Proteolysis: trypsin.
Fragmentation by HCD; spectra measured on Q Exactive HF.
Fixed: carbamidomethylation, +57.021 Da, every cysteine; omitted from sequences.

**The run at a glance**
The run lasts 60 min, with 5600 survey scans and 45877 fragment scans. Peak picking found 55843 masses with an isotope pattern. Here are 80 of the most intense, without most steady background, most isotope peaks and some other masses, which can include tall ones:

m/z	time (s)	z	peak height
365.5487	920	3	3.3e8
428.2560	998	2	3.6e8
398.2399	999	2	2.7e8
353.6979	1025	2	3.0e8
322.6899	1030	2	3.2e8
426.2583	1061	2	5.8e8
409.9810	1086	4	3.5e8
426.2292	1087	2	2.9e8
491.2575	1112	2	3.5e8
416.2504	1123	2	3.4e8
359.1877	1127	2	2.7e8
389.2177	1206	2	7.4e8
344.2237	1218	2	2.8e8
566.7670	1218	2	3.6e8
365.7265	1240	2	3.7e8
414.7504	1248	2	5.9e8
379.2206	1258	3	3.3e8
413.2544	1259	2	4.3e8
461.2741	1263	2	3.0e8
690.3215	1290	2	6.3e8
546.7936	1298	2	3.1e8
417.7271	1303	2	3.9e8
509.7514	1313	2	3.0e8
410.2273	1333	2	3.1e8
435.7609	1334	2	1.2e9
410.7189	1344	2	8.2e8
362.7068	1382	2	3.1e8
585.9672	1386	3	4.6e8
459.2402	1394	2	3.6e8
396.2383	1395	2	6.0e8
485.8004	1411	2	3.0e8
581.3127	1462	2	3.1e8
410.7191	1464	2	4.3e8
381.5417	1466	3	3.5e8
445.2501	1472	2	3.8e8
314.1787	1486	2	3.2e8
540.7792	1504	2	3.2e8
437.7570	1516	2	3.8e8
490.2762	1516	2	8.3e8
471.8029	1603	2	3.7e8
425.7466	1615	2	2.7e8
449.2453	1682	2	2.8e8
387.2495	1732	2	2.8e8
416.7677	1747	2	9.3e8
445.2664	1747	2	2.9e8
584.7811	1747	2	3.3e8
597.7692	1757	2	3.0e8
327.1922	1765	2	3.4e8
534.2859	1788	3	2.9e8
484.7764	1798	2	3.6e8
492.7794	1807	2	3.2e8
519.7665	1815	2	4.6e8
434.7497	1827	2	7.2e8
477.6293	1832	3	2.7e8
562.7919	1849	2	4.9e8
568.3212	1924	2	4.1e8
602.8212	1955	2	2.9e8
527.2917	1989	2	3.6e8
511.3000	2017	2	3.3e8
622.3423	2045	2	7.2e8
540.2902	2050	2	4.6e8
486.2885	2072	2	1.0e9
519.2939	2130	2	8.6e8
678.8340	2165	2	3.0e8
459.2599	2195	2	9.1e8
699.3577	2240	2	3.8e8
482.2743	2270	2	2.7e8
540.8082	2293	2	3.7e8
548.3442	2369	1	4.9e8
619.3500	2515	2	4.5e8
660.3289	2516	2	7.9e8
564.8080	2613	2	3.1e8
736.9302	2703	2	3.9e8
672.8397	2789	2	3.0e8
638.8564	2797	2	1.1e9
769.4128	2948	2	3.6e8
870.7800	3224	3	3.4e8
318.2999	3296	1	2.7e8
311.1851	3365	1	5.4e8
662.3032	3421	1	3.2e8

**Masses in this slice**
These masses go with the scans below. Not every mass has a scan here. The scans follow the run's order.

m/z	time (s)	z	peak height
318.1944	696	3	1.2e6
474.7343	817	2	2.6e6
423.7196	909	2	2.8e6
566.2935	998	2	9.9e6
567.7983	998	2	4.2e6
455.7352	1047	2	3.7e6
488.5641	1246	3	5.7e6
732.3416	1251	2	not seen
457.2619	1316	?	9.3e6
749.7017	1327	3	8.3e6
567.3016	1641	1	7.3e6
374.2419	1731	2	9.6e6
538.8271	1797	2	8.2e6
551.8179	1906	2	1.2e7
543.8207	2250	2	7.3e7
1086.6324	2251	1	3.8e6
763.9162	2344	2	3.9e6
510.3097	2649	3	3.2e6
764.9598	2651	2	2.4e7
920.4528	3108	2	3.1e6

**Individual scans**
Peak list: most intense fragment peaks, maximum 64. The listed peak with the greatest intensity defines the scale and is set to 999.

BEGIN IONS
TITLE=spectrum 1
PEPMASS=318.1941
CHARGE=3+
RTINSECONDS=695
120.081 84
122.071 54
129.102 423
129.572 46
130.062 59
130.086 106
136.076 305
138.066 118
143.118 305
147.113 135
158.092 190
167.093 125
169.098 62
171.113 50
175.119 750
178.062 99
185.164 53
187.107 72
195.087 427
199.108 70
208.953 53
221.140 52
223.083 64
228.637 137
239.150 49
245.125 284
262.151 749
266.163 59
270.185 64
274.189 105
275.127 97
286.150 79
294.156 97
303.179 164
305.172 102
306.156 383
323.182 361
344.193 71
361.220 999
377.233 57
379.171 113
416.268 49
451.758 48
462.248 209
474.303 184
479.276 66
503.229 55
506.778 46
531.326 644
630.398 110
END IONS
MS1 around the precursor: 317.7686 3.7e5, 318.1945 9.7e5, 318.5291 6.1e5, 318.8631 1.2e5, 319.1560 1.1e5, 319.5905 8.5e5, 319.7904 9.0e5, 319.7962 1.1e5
Fragment ions: 175.119 (y1 +R), 262.151 (y2 +S), 361.220 (y3 +V), 474.303 (y4 +I), 531.326 (y5 +G), 266.163 (y5²⁺), 630.398 (y6 +V), 323.182 (b3 +KGH), 479.276 (b5 +VG), 158.092 (y1-NH3), 245.125 (y2-NH3), 344.193 (y3-NH3), 169.098 (b2-NH3), 305.172 (b3-H2O), 306.156 (b3-NH3), 462.248 (b5-NH3), 143.118 (GI-CO internal), 167.093 (GH-CO internal), 171.113 (GI internal), 187.107 (VS internal), 195.087 (GH internal), 294.156 (GHV internal)
Candidates, best first: {"KGHVGIVSR": "99%"}

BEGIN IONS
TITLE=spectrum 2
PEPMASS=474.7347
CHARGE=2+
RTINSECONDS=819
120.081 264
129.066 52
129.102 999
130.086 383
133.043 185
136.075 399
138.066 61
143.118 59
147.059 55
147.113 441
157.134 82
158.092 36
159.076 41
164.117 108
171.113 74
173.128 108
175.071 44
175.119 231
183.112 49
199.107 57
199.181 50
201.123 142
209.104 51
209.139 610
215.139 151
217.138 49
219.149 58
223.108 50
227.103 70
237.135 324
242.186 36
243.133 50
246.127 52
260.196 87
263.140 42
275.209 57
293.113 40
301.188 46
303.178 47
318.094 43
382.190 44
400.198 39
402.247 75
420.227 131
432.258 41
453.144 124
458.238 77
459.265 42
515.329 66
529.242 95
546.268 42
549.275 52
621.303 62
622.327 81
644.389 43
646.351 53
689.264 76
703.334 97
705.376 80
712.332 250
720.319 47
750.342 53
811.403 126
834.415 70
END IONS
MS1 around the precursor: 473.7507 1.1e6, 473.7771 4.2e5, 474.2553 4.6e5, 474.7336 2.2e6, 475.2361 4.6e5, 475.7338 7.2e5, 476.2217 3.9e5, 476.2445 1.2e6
Fragment ions: 147.113 (y1 +K), 260.196 (y2 +L), 420.227 (y3 +C), 549.275 (y4 +E), 712.332 (y5 +Y), 811.403 (y6 +V), 237.135 (b2 +HV), 400.198 (b3 +Y), 529.242 (b4 +E), 689.264 (b5 +C), 129.102 (y1-H2O), 130.086 (y1-NH3), 242.186 (y2-H2O), 382.190 (b3-H2O), 209.139 (a2), 453.144 (YEC internal), 133.043 (imm(C(cam))), 136.075 (imm(Y))
Candidates, best first: {"HVYECLK": "99%"}

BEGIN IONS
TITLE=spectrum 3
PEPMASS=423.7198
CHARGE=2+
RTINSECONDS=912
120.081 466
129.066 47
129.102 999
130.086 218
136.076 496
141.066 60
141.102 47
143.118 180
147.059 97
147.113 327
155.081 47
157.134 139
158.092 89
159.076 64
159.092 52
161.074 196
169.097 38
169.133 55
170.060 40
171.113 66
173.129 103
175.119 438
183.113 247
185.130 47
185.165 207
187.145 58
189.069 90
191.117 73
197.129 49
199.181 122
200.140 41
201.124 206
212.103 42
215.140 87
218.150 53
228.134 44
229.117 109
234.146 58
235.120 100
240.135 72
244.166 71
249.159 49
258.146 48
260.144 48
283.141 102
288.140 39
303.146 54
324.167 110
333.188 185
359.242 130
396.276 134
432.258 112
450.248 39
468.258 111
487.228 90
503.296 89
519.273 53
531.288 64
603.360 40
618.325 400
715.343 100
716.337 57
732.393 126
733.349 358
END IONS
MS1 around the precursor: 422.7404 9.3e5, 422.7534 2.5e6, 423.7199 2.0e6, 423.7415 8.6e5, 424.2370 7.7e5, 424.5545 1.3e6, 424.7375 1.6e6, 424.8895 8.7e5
Fragment ions: 147.113 (y1 +K), 432.258 (y3 +RE), 503.296 (y4 +A), 618.325 (y5 +D), 229.117 (b2 +DL), 129.102 (y1-H2O), 130.086 (y1-NH3), 258.146 (y2-H2O), 201.124 (a2)
Candidates, best first: {"DLDAREK": "40%", "LDDAREK": "5%"}
These differ by one swap of neighbours.

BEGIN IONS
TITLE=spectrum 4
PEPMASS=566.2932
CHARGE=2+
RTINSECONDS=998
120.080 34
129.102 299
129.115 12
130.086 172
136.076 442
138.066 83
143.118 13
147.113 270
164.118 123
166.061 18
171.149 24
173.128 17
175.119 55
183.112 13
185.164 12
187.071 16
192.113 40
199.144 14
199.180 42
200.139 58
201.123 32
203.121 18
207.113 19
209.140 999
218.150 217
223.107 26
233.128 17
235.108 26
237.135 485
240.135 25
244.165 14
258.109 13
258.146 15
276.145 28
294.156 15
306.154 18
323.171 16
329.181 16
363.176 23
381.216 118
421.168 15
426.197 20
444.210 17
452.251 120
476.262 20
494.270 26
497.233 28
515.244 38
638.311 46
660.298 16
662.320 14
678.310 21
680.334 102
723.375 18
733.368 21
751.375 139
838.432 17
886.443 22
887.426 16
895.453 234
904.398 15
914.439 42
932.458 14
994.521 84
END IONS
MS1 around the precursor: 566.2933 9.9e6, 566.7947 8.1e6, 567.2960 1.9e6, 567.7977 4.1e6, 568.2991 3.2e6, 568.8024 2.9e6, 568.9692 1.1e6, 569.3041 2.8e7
Fragment ions: 147.113 (y1 +K), 218.150 (y2 +A), 381.216 (y3 +Y), 452.251 (y4 +A), 638.311 (y6 +AD), 838.432 (y8 +SI), 895.453 (y9 +G), 994.521 (y10 +V), 237.135 (b2 +HV), 294.156 (b3 +G), 494.270 (b5 +SI), 680.334 (b7 +AD), 751.375 (b8 +A), 914.439 (b9 +Y), 129.102 (y1-H2O), 130.086 (y1-NH3), 200.139 (y2-H2O), 201.123 (y2-NH3), 276.145 (b3-H2O), 363.176 (b4-H2O), 476.262 (b5-H2O), 662.320 (b7-H2O), 733.368 (b8-H2O), 209.140 (a2), 723.375 (a8), 886.443 (a9), 187.071 (AD internal), 207.113 (AY-CO internal), 235.108 (AY internal), 240.135 (GSI-H2O internal), 258.109 (ADA internal), 258.146 (GSI internal), 329.181 (GSIA internal), 136.076 (imm(Y))
Candidates, best first: {"HVGSIADAYAK": "99%"}

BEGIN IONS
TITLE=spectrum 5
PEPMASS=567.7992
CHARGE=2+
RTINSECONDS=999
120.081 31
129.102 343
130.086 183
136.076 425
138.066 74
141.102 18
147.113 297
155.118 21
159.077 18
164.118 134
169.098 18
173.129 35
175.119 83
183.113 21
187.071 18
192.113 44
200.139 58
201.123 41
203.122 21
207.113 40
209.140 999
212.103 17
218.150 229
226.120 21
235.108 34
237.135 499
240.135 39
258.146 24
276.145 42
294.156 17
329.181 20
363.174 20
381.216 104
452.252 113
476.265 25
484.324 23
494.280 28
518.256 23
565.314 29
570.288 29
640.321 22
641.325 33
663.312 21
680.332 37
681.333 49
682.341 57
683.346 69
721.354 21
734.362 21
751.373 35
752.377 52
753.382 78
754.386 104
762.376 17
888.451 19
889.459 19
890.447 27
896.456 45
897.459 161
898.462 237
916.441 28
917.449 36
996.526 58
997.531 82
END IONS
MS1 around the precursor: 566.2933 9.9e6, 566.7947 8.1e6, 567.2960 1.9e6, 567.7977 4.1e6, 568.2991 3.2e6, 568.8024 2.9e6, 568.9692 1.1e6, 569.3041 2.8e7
Fragment ions: 147.113 (y1 +K), 218.150 (y2 +A), 381.216 (y3 +Y), 452.252 (y4 +A), 237.135 (b2 +HV), 294.156 (b3 +G), 565.314 (b6 +SIA), 680.332 (b7 +D), 751.373 (b8 +A), 129.102 (y1-H2O), 130.086 (y1-NH3), 200.139 (y2-H2O), 201.123 (y2-NH3), 276.145 (b3-H2O), 363.174 (b4-H2O), 476.265 (b5-H2O), 209.140 (a2), 159.077 (AD-CO internal), 187.071 (AD internal), 207.113 (AY-CO internal), 235.108 (AY internal), 240.135 (GSI-H2O internal), 258.146 (GSI internal), 329.181 (GSIA internal), 136.076 (imm(Y)), 681.333 (b7 M+1), 682.341 (b7 M+2), 683.346 (b7 M+3), 752.377 (b8 M+1), 753.382 (b8 M+2), 754.386 (b8 M+3)
Candidates, best first: {"HVGSIADAYAK with an M+3 precursor": "99%"}

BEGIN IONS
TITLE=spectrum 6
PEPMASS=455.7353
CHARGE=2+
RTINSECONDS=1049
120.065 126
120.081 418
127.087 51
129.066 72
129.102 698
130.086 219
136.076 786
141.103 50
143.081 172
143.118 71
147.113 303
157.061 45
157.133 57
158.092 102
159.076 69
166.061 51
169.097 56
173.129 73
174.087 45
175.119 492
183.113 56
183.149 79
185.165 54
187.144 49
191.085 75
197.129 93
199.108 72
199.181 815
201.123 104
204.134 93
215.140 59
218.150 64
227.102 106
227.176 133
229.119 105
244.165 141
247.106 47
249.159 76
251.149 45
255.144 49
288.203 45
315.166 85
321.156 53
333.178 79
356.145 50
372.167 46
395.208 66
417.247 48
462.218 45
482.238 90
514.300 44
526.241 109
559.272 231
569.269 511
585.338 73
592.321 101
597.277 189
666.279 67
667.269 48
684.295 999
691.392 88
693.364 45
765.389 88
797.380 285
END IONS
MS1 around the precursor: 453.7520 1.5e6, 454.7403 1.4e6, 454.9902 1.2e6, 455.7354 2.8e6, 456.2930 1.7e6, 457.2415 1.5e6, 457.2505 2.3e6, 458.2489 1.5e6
Fragment ions: 175.119 (y1 +R), 482.238 (y4 +GSY), 569.269 (y5 +S), 684.295 (y6 +D), 797.380 (y7 +L), 227.176 (b2 +LL), 158.092 (y1-NH3), 321.156 (y2-NH3), 666.279 (y6-H2O), 667.269 (y6-NH3), 199.181 (a2), 201.123 (LD-CO internal), 229.119 (LD internal), 136.076 (imm(Y))
Candidates, best first: {"LLDSGSYR": "99%"}

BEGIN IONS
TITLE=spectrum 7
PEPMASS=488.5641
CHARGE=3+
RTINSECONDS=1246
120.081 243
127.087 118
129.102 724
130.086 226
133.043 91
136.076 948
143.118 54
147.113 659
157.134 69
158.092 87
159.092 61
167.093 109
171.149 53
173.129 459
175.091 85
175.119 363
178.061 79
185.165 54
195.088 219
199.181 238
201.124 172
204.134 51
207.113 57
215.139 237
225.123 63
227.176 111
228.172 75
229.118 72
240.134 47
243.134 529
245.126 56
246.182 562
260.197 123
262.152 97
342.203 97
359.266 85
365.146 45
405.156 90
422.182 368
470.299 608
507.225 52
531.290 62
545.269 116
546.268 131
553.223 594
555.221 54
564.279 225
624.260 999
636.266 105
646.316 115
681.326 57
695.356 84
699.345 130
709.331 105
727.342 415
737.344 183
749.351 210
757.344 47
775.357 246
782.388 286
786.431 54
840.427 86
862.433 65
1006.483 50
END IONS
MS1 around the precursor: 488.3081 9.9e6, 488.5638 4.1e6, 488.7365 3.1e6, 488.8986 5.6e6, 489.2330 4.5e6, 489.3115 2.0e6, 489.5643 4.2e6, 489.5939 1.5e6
Fragment ions: 175.119 (y1 +R), 262.152 (y2 +S), 422.182 (y3 +C), 553.223 (y4 +M), 624.260 (y5 +A), 737.344 (y6 +L), 564.279 (b6), 727.342 (b7 +Y), 840.427 (b8 +L), 158.092 (y1-NH3), 245.126 (y2-NH3), 405.156 (y3-NH3), 546.268 (b6-H2O), 709.331 (b7-H2O), 699.345 (a7), 365.146 (YGGS internal), 133.043 (imm(C(cam))), 136.076 (imm(Y))
Candidates, best first: {"KAYGGSYLAMCSR": "99%"}

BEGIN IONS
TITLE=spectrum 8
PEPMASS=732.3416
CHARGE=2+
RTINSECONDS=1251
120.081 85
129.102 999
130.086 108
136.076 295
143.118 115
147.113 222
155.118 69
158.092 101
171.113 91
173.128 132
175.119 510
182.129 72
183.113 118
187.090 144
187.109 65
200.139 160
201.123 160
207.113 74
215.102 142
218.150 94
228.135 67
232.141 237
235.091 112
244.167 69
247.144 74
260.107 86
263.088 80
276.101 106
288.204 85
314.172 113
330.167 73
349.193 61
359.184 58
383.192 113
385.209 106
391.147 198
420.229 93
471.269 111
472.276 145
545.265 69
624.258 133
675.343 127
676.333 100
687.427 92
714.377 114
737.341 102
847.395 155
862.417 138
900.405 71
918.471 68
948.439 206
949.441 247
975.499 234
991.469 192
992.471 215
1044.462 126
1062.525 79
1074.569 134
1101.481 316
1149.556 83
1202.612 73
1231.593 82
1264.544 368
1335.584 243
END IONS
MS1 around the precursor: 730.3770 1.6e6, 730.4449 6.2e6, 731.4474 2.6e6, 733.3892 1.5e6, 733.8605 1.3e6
The same neutral mass as scan 7, at another charge and at about the same time. The peaks in common include that scan's y1, y5 and y6.
Fragment ions: 175.119 (y1 +R), 624.258 (y5), 737.341 (y6 +L), 900.405 (y7 +Y), 1044.462 (y9 +GS), 1101.481 (y10 +G), 1264.544 (y11 +Y), 1335.584 (y12 +A), 200.139 (b2 +KA), 420.229 (b4 +YG), 158.092 (y1-NH3), 182.129 (b2-H2O), 183.113 (b2-NH3), 136.076 (imm(Y))
Candidates, best first: {"KAYGGSYLAMCSR": "99%"}

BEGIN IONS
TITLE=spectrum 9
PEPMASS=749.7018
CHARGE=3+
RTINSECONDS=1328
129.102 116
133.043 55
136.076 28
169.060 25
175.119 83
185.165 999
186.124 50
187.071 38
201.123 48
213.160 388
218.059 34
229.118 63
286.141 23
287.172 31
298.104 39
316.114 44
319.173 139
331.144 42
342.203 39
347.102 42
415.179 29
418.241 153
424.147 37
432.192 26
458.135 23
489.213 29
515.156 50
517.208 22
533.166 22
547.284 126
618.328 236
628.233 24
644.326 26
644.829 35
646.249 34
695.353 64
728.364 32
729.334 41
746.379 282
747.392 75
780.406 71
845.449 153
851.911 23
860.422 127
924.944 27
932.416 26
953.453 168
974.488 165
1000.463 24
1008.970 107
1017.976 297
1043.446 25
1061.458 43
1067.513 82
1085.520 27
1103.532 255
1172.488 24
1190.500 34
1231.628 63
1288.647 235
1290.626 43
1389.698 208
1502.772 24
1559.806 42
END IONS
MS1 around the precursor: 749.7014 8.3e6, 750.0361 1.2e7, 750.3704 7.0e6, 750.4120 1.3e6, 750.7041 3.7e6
Fragment ions: 175.119 (y1 +R), 319.173 (y3 +GS), 418.241 (y4 +V), 547.284 (y5 +E), 618.328 (y6 +A), 746.379 (y7 +Q), 845.449 (y8 +V), 974.488 (y9 +E), 1103.532 (y10 +E), 1231.628 (y11 +K), 1288.647 (y12 +G), 644.829 (y12²⁺), 1389.698 (y13 +T), 695.353 (y13²⁺), 1502.772 (y14 +L), 1559.806 (y15 +G), 780.406 (y15²⁺), 860.422 (y16²⁺ +C), 924.944 (y17²⁺ +E), 953.453 (y18²⁺ +G), 1017.976 (y19²⁺ +E), 1067.513 (y20²⁺ +V), 213.160 (b2 +IV), 342.203 (b3 +E), 728.364 (y7-H2O), 1085.520 (y10-H2O), 851.911 (y16-NH3²⁺), 1008.970 (y19-H2O²⁺), 185.165 (a2), 169.060 (EG-H2O internal), 186.124 (GK internal), 187.071 (EG internal), 201.123 (VE-CO internal), 218.059 (CG internal), 229.118 (VE internal), 286.141 (VEG internal), 287.172 (TGK internal), 298.104 (EGE-H2O internal), 316.114 (EGE internal), 331.144 (CGL internal), 347.102 (GEC internal), 432.192 (CGLT internal), 133.043 (imm(C(cam)))
Candidates, best first: {"IVEGECGLTGKEEVQAEVGSR": "99%"}

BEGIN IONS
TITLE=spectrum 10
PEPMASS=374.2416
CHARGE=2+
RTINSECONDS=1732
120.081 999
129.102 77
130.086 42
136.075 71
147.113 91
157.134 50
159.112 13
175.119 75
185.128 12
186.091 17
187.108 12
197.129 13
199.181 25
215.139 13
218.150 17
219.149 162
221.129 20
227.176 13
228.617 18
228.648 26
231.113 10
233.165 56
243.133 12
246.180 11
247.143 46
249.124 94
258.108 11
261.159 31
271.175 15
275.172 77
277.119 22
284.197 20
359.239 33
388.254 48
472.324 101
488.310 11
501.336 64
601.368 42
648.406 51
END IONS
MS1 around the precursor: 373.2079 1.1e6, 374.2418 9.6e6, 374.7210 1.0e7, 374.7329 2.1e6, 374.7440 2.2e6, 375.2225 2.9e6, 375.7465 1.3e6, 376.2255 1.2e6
Fragment ions: 147.113 (y1 +K), 218.150 (y2 +A), 275.172 (y3 +G), 388.254 (y4 +L), 501.336 (y5 +L), 648.406 (y6 +F), 247.143 (b2 +VF), 601.368 (b6), 129.102 (y1-H2O), 130.086 (y1-NH3), 219.149 (a2), 199.181 (LL-CO internal), 227.176 (LL internal), 233.165 (FL-CO internal), 261.159 (FL internal), 284.197 (LLG internal), 120.081 (imm(F))
Candidates, best first: {"VFLLGAK": "99%"}

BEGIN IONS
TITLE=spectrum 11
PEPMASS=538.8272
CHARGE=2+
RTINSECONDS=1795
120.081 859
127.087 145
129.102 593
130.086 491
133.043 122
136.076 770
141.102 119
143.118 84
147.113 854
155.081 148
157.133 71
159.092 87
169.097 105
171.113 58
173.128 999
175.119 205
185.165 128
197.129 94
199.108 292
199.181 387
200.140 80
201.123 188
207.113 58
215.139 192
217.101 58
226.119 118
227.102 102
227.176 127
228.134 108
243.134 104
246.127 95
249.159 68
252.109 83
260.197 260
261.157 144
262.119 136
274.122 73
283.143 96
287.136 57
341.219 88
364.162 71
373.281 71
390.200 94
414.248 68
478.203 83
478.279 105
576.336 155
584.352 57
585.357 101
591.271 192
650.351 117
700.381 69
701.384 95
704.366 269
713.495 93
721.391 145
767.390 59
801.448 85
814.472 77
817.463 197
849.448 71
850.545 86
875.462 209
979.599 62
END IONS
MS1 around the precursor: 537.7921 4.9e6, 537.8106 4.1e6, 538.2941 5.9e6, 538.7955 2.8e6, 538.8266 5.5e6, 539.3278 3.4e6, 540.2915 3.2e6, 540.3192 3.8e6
Fragment ions: 147.113 (y1 +K), 260.197 (y2 +I), 373.281 (y3 +L), 713.495 (y6 +NLL), 850.545 (y7 +H), 979.599 (y8 +E), 227.102 (b2 +PE), 364.162 (b3 +H), 478.203 (b4 +N), 704.366 (b6 +LL), 817.463 (b7 +L), 129.102 (y1-H2O), 130.086 (y1-NH3), 199.108 (a2), 341.219 (NLL internal), 478.279 (HNLL internal)
Candidates, best first: {"PEHNLLLIK": "99%"}

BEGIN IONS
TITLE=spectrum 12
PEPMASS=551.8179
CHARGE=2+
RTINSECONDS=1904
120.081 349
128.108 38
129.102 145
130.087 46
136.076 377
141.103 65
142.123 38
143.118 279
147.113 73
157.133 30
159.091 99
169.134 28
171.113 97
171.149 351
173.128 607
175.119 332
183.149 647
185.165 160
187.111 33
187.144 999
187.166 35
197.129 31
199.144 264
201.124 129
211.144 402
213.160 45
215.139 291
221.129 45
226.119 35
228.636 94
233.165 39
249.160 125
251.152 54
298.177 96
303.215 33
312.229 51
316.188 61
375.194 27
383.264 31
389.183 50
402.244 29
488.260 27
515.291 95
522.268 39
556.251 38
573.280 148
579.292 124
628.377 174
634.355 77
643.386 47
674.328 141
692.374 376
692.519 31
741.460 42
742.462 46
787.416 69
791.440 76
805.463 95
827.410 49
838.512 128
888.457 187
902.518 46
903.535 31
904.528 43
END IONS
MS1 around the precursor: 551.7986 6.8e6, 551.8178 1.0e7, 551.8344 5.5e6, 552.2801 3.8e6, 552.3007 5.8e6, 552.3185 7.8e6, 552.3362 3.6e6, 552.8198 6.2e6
Fragment ions: 175.119 (y1 +R), 522.268 (y4 +M[Oxidation]VT), 579.292 (y5 +G), 692.374 (y6 +I), 805.463 (y7 +L), 902.518 (y8 +P), 201.124 (b2 +SI), 298.177 (b3 +P), 515.291 (y5-CH4SO), 628.377 (y6-CH4SO), 741.460 (y7-CH4SO), 838.512 (y8-CH4SO), 173.128 (a2)
Candidates, best first: {"SIPLIGM[Oxidation]VTR": "99%"}

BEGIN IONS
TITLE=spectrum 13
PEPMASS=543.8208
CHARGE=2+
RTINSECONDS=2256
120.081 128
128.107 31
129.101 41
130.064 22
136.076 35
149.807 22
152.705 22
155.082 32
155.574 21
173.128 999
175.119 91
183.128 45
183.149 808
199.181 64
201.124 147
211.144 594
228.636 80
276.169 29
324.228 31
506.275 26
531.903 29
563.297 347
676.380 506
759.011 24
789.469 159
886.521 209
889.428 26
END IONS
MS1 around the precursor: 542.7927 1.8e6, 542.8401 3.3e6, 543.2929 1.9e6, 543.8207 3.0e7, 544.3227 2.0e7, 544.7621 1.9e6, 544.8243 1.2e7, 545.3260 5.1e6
Compared with scan 12, this peptide measures about 15.99 Da lighter. Recurring here: scan 12's b2 and y1. Shifted by that mass: that scan's y4 to 506.275, y5 to 563.297, y6 to 676.380, y7 to 789.469, y8 to 886.521.
Fragment ions: 175.119 (y1 +R), 276.169 (y2 +T), 506.275 (y4 +MV), 563.297 (y5 +G), 676.380 (y6 +I), 789.469 (y7 +L), 886.521 (y8 +P), 201.124 (b2 +SI), 173.128 (a2), 183.149 (IP-CO internal), 211.144 (IP internal), 324.228 (IPL internal)
Candidates, best first: {"SIPLIGMVTR": "99%"}

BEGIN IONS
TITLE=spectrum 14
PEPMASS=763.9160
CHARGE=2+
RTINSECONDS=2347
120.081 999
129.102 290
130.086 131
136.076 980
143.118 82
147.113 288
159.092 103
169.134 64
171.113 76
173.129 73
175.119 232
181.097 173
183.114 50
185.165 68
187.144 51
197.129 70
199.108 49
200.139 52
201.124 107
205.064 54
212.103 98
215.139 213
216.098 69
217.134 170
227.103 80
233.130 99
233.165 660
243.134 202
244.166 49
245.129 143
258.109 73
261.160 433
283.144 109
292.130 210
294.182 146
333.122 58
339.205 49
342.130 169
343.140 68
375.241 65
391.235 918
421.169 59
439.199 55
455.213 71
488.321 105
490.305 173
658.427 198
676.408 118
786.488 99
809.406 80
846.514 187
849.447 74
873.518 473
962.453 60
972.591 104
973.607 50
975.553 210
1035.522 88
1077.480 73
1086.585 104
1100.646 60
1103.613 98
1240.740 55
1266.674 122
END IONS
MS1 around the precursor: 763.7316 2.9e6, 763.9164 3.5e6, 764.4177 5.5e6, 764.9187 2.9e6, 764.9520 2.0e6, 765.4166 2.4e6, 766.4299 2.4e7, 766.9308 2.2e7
Fragment ions: 147.113 (y1 +K), 294.182 (y2 +F), 391.235 (y3 +P), 490.305 (y4 +V), 676.408 (y6 +SV), 846.514 (y8 +GL), 975.553 (y9 +E), 1103.613 (y10 +Q), 1266.674 (y11 +Y), 261.160 (b2 +IF), 129.102 (y1-H2O), 130.086 (y1-NH3), 1086.585 (y10-NH3), 233.165 (a2), 143.118 (GL-CO internal), 169.134 (VP-CO internal), 171.113 (GL internal), 173.129 (LS-CO internal), 183.114 (LS-H2O internal), 197.129 (VP internal), 201.124 (LS internal), 217.134 (PF-CO internal), 245.129 (PF internal), 258.109 (QE internal), 292.130 (YQ internal), 421.169 (YQE internal), 439.199 (FYQ internal), 120.081 (imm(F)), 136.076 (imm(Y))
Candidates, best first: {"IFYQEGLSVVPFK": "99%"}

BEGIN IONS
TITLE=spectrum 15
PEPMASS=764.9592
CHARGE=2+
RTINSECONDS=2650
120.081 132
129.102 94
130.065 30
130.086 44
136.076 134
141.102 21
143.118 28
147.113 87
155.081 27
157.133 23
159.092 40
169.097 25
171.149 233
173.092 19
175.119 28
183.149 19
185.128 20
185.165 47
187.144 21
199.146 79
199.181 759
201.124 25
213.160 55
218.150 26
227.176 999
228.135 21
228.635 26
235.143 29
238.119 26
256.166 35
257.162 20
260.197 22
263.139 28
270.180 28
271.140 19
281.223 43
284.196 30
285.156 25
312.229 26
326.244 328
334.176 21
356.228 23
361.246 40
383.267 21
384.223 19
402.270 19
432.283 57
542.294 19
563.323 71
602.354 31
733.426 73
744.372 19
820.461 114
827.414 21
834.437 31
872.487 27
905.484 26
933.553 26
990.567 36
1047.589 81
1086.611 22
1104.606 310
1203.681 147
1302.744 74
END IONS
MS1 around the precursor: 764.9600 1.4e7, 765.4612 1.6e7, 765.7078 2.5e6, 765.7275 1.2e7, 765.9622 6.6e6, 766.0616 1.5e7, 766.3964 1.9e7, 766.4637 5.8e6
Fragment ions: 147.113 (y1 +K), 260.197 (y2 +I), 361.246 (y3 +T), 432.283 (y4 +A), 563.323 (y5 +M), 733.426 (y7 +GL), 820.461 (y8 +S), 933.553 (y9 +L), 990.567 (y10 +G), 1047.589 (y11 +G), 1104.606 (y12 +G), 1203.681 (y13 +V), 1302.744 (y14 +V), 227.176 (b2 +II), 326.244 (b3 +V), 129.102 (y1-H2O), 130.086 (y1-NH3), 199.181 (a2), 155.081 (AT-H2O internal), 171.149 (VV-CO internal), 173.092 (AT internal), 185.165 (IV-CO internal), 199.146 (VV internal), 201.124 (LS internal), 213.160 (IV internal), 228.135 (GGL internal), 256.166 (VVG internal), 271.140 (VGGG internal), 285.156 (GGGL internal), 312.229 (IVV internal)
Candidates, best first: {"IIVVGGGLSGLMATIK": "99%"}

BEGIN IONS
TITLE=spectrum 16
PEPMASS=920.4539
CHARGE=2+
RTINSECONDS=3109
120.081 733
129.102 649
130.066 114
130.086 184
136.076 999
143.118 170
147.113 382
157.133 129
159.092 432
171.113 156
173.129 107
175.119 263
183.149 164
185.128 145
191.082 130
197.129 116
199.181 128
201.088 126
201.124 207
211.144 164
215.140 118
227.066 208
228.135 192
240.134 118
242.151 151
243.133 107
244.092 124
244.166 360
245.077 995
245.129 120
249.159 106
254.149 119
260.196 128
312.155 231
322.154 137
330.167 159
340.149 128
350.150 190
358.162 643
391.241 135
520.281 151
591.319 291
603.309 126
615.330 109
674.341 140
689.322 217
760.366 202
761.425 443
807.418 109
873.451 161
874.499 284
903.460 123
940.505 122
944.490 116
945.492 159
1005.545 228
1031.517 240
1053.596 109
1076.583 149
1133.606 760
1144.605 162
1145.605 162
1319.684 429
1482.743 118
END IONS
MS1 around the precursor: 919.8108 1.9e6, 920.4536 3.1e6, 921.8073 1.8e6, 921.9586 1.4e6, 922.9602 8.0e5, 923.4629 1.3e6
Fragment ions: 147.113 (y1 +K), 260.196 (y2 +L), 391.241 (y3 +M), 520.281 (y4 +E), 591.319 (y5 +A), 761.425 (y7 +GI), 874.499 (y8 +L), 1005.545 (y9 +M), 1076.583 (y10 +A), 1133.606 (y11 +G), 1319.684 (y12 +W), 1482.743 (y13 +Y), 245.077 (b2 +ED), 358.162 (b3 +I), 129.102 (y1-H2O), 130.086 (y1-NH3), 227.066 (b2-H2O), 340.149 (b3-H2O), 330.167 (a3), 143.118 (LG-CO internal), 157.133 (IA-CO internal), 171.113 (LG internal), 185.128 (IA internal), 201.088 (AE internal), 242.151 (GIA internal), 245.129 (ML internal), 322.154 (YW-CO internal), 350.150 (YW internal), 136.076 (imm(Y)), 159.092 (imm(W))
Candidates, best first: {"EDIYWGAMLGIAEMLK": "98%"}

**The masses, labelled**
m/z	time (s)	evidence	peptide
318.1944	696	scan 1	KGHVGIVSR
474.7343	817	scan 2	HVYECLK
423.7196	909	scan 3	DLDAREK (only a guess)
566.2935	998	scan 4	HVGSIADAYAK
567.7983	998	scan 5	HVGSIADAYAK with an M+3 precursor
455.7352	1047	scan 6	LLDSGSYR
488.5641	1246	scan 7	KAYGGSYLAMCSR
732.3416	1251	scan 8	KAYGGSYLAMCSR
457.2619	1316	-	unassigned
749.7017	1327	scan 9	IVEGECGLTGKEEVQAEVGSR
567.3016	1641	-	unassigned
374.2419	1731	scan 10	VFLLGAK
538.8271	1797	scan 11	PEHNLLLIK
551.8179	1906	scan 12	SIPLIGM[Oxidation]VTR
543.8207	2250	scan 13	SIPLIGMVTR
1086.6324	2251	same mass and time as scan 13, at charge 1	SIPLIGMVTR
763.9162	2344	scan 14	IFYQEGLSVVPFK
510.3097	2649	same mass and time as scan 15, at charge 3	IIVVGGGLSGLMATIK
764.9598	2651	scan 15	IIVVGGGLSGLMATIK
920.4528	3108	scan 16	EDIYWGAMLGIAEMLK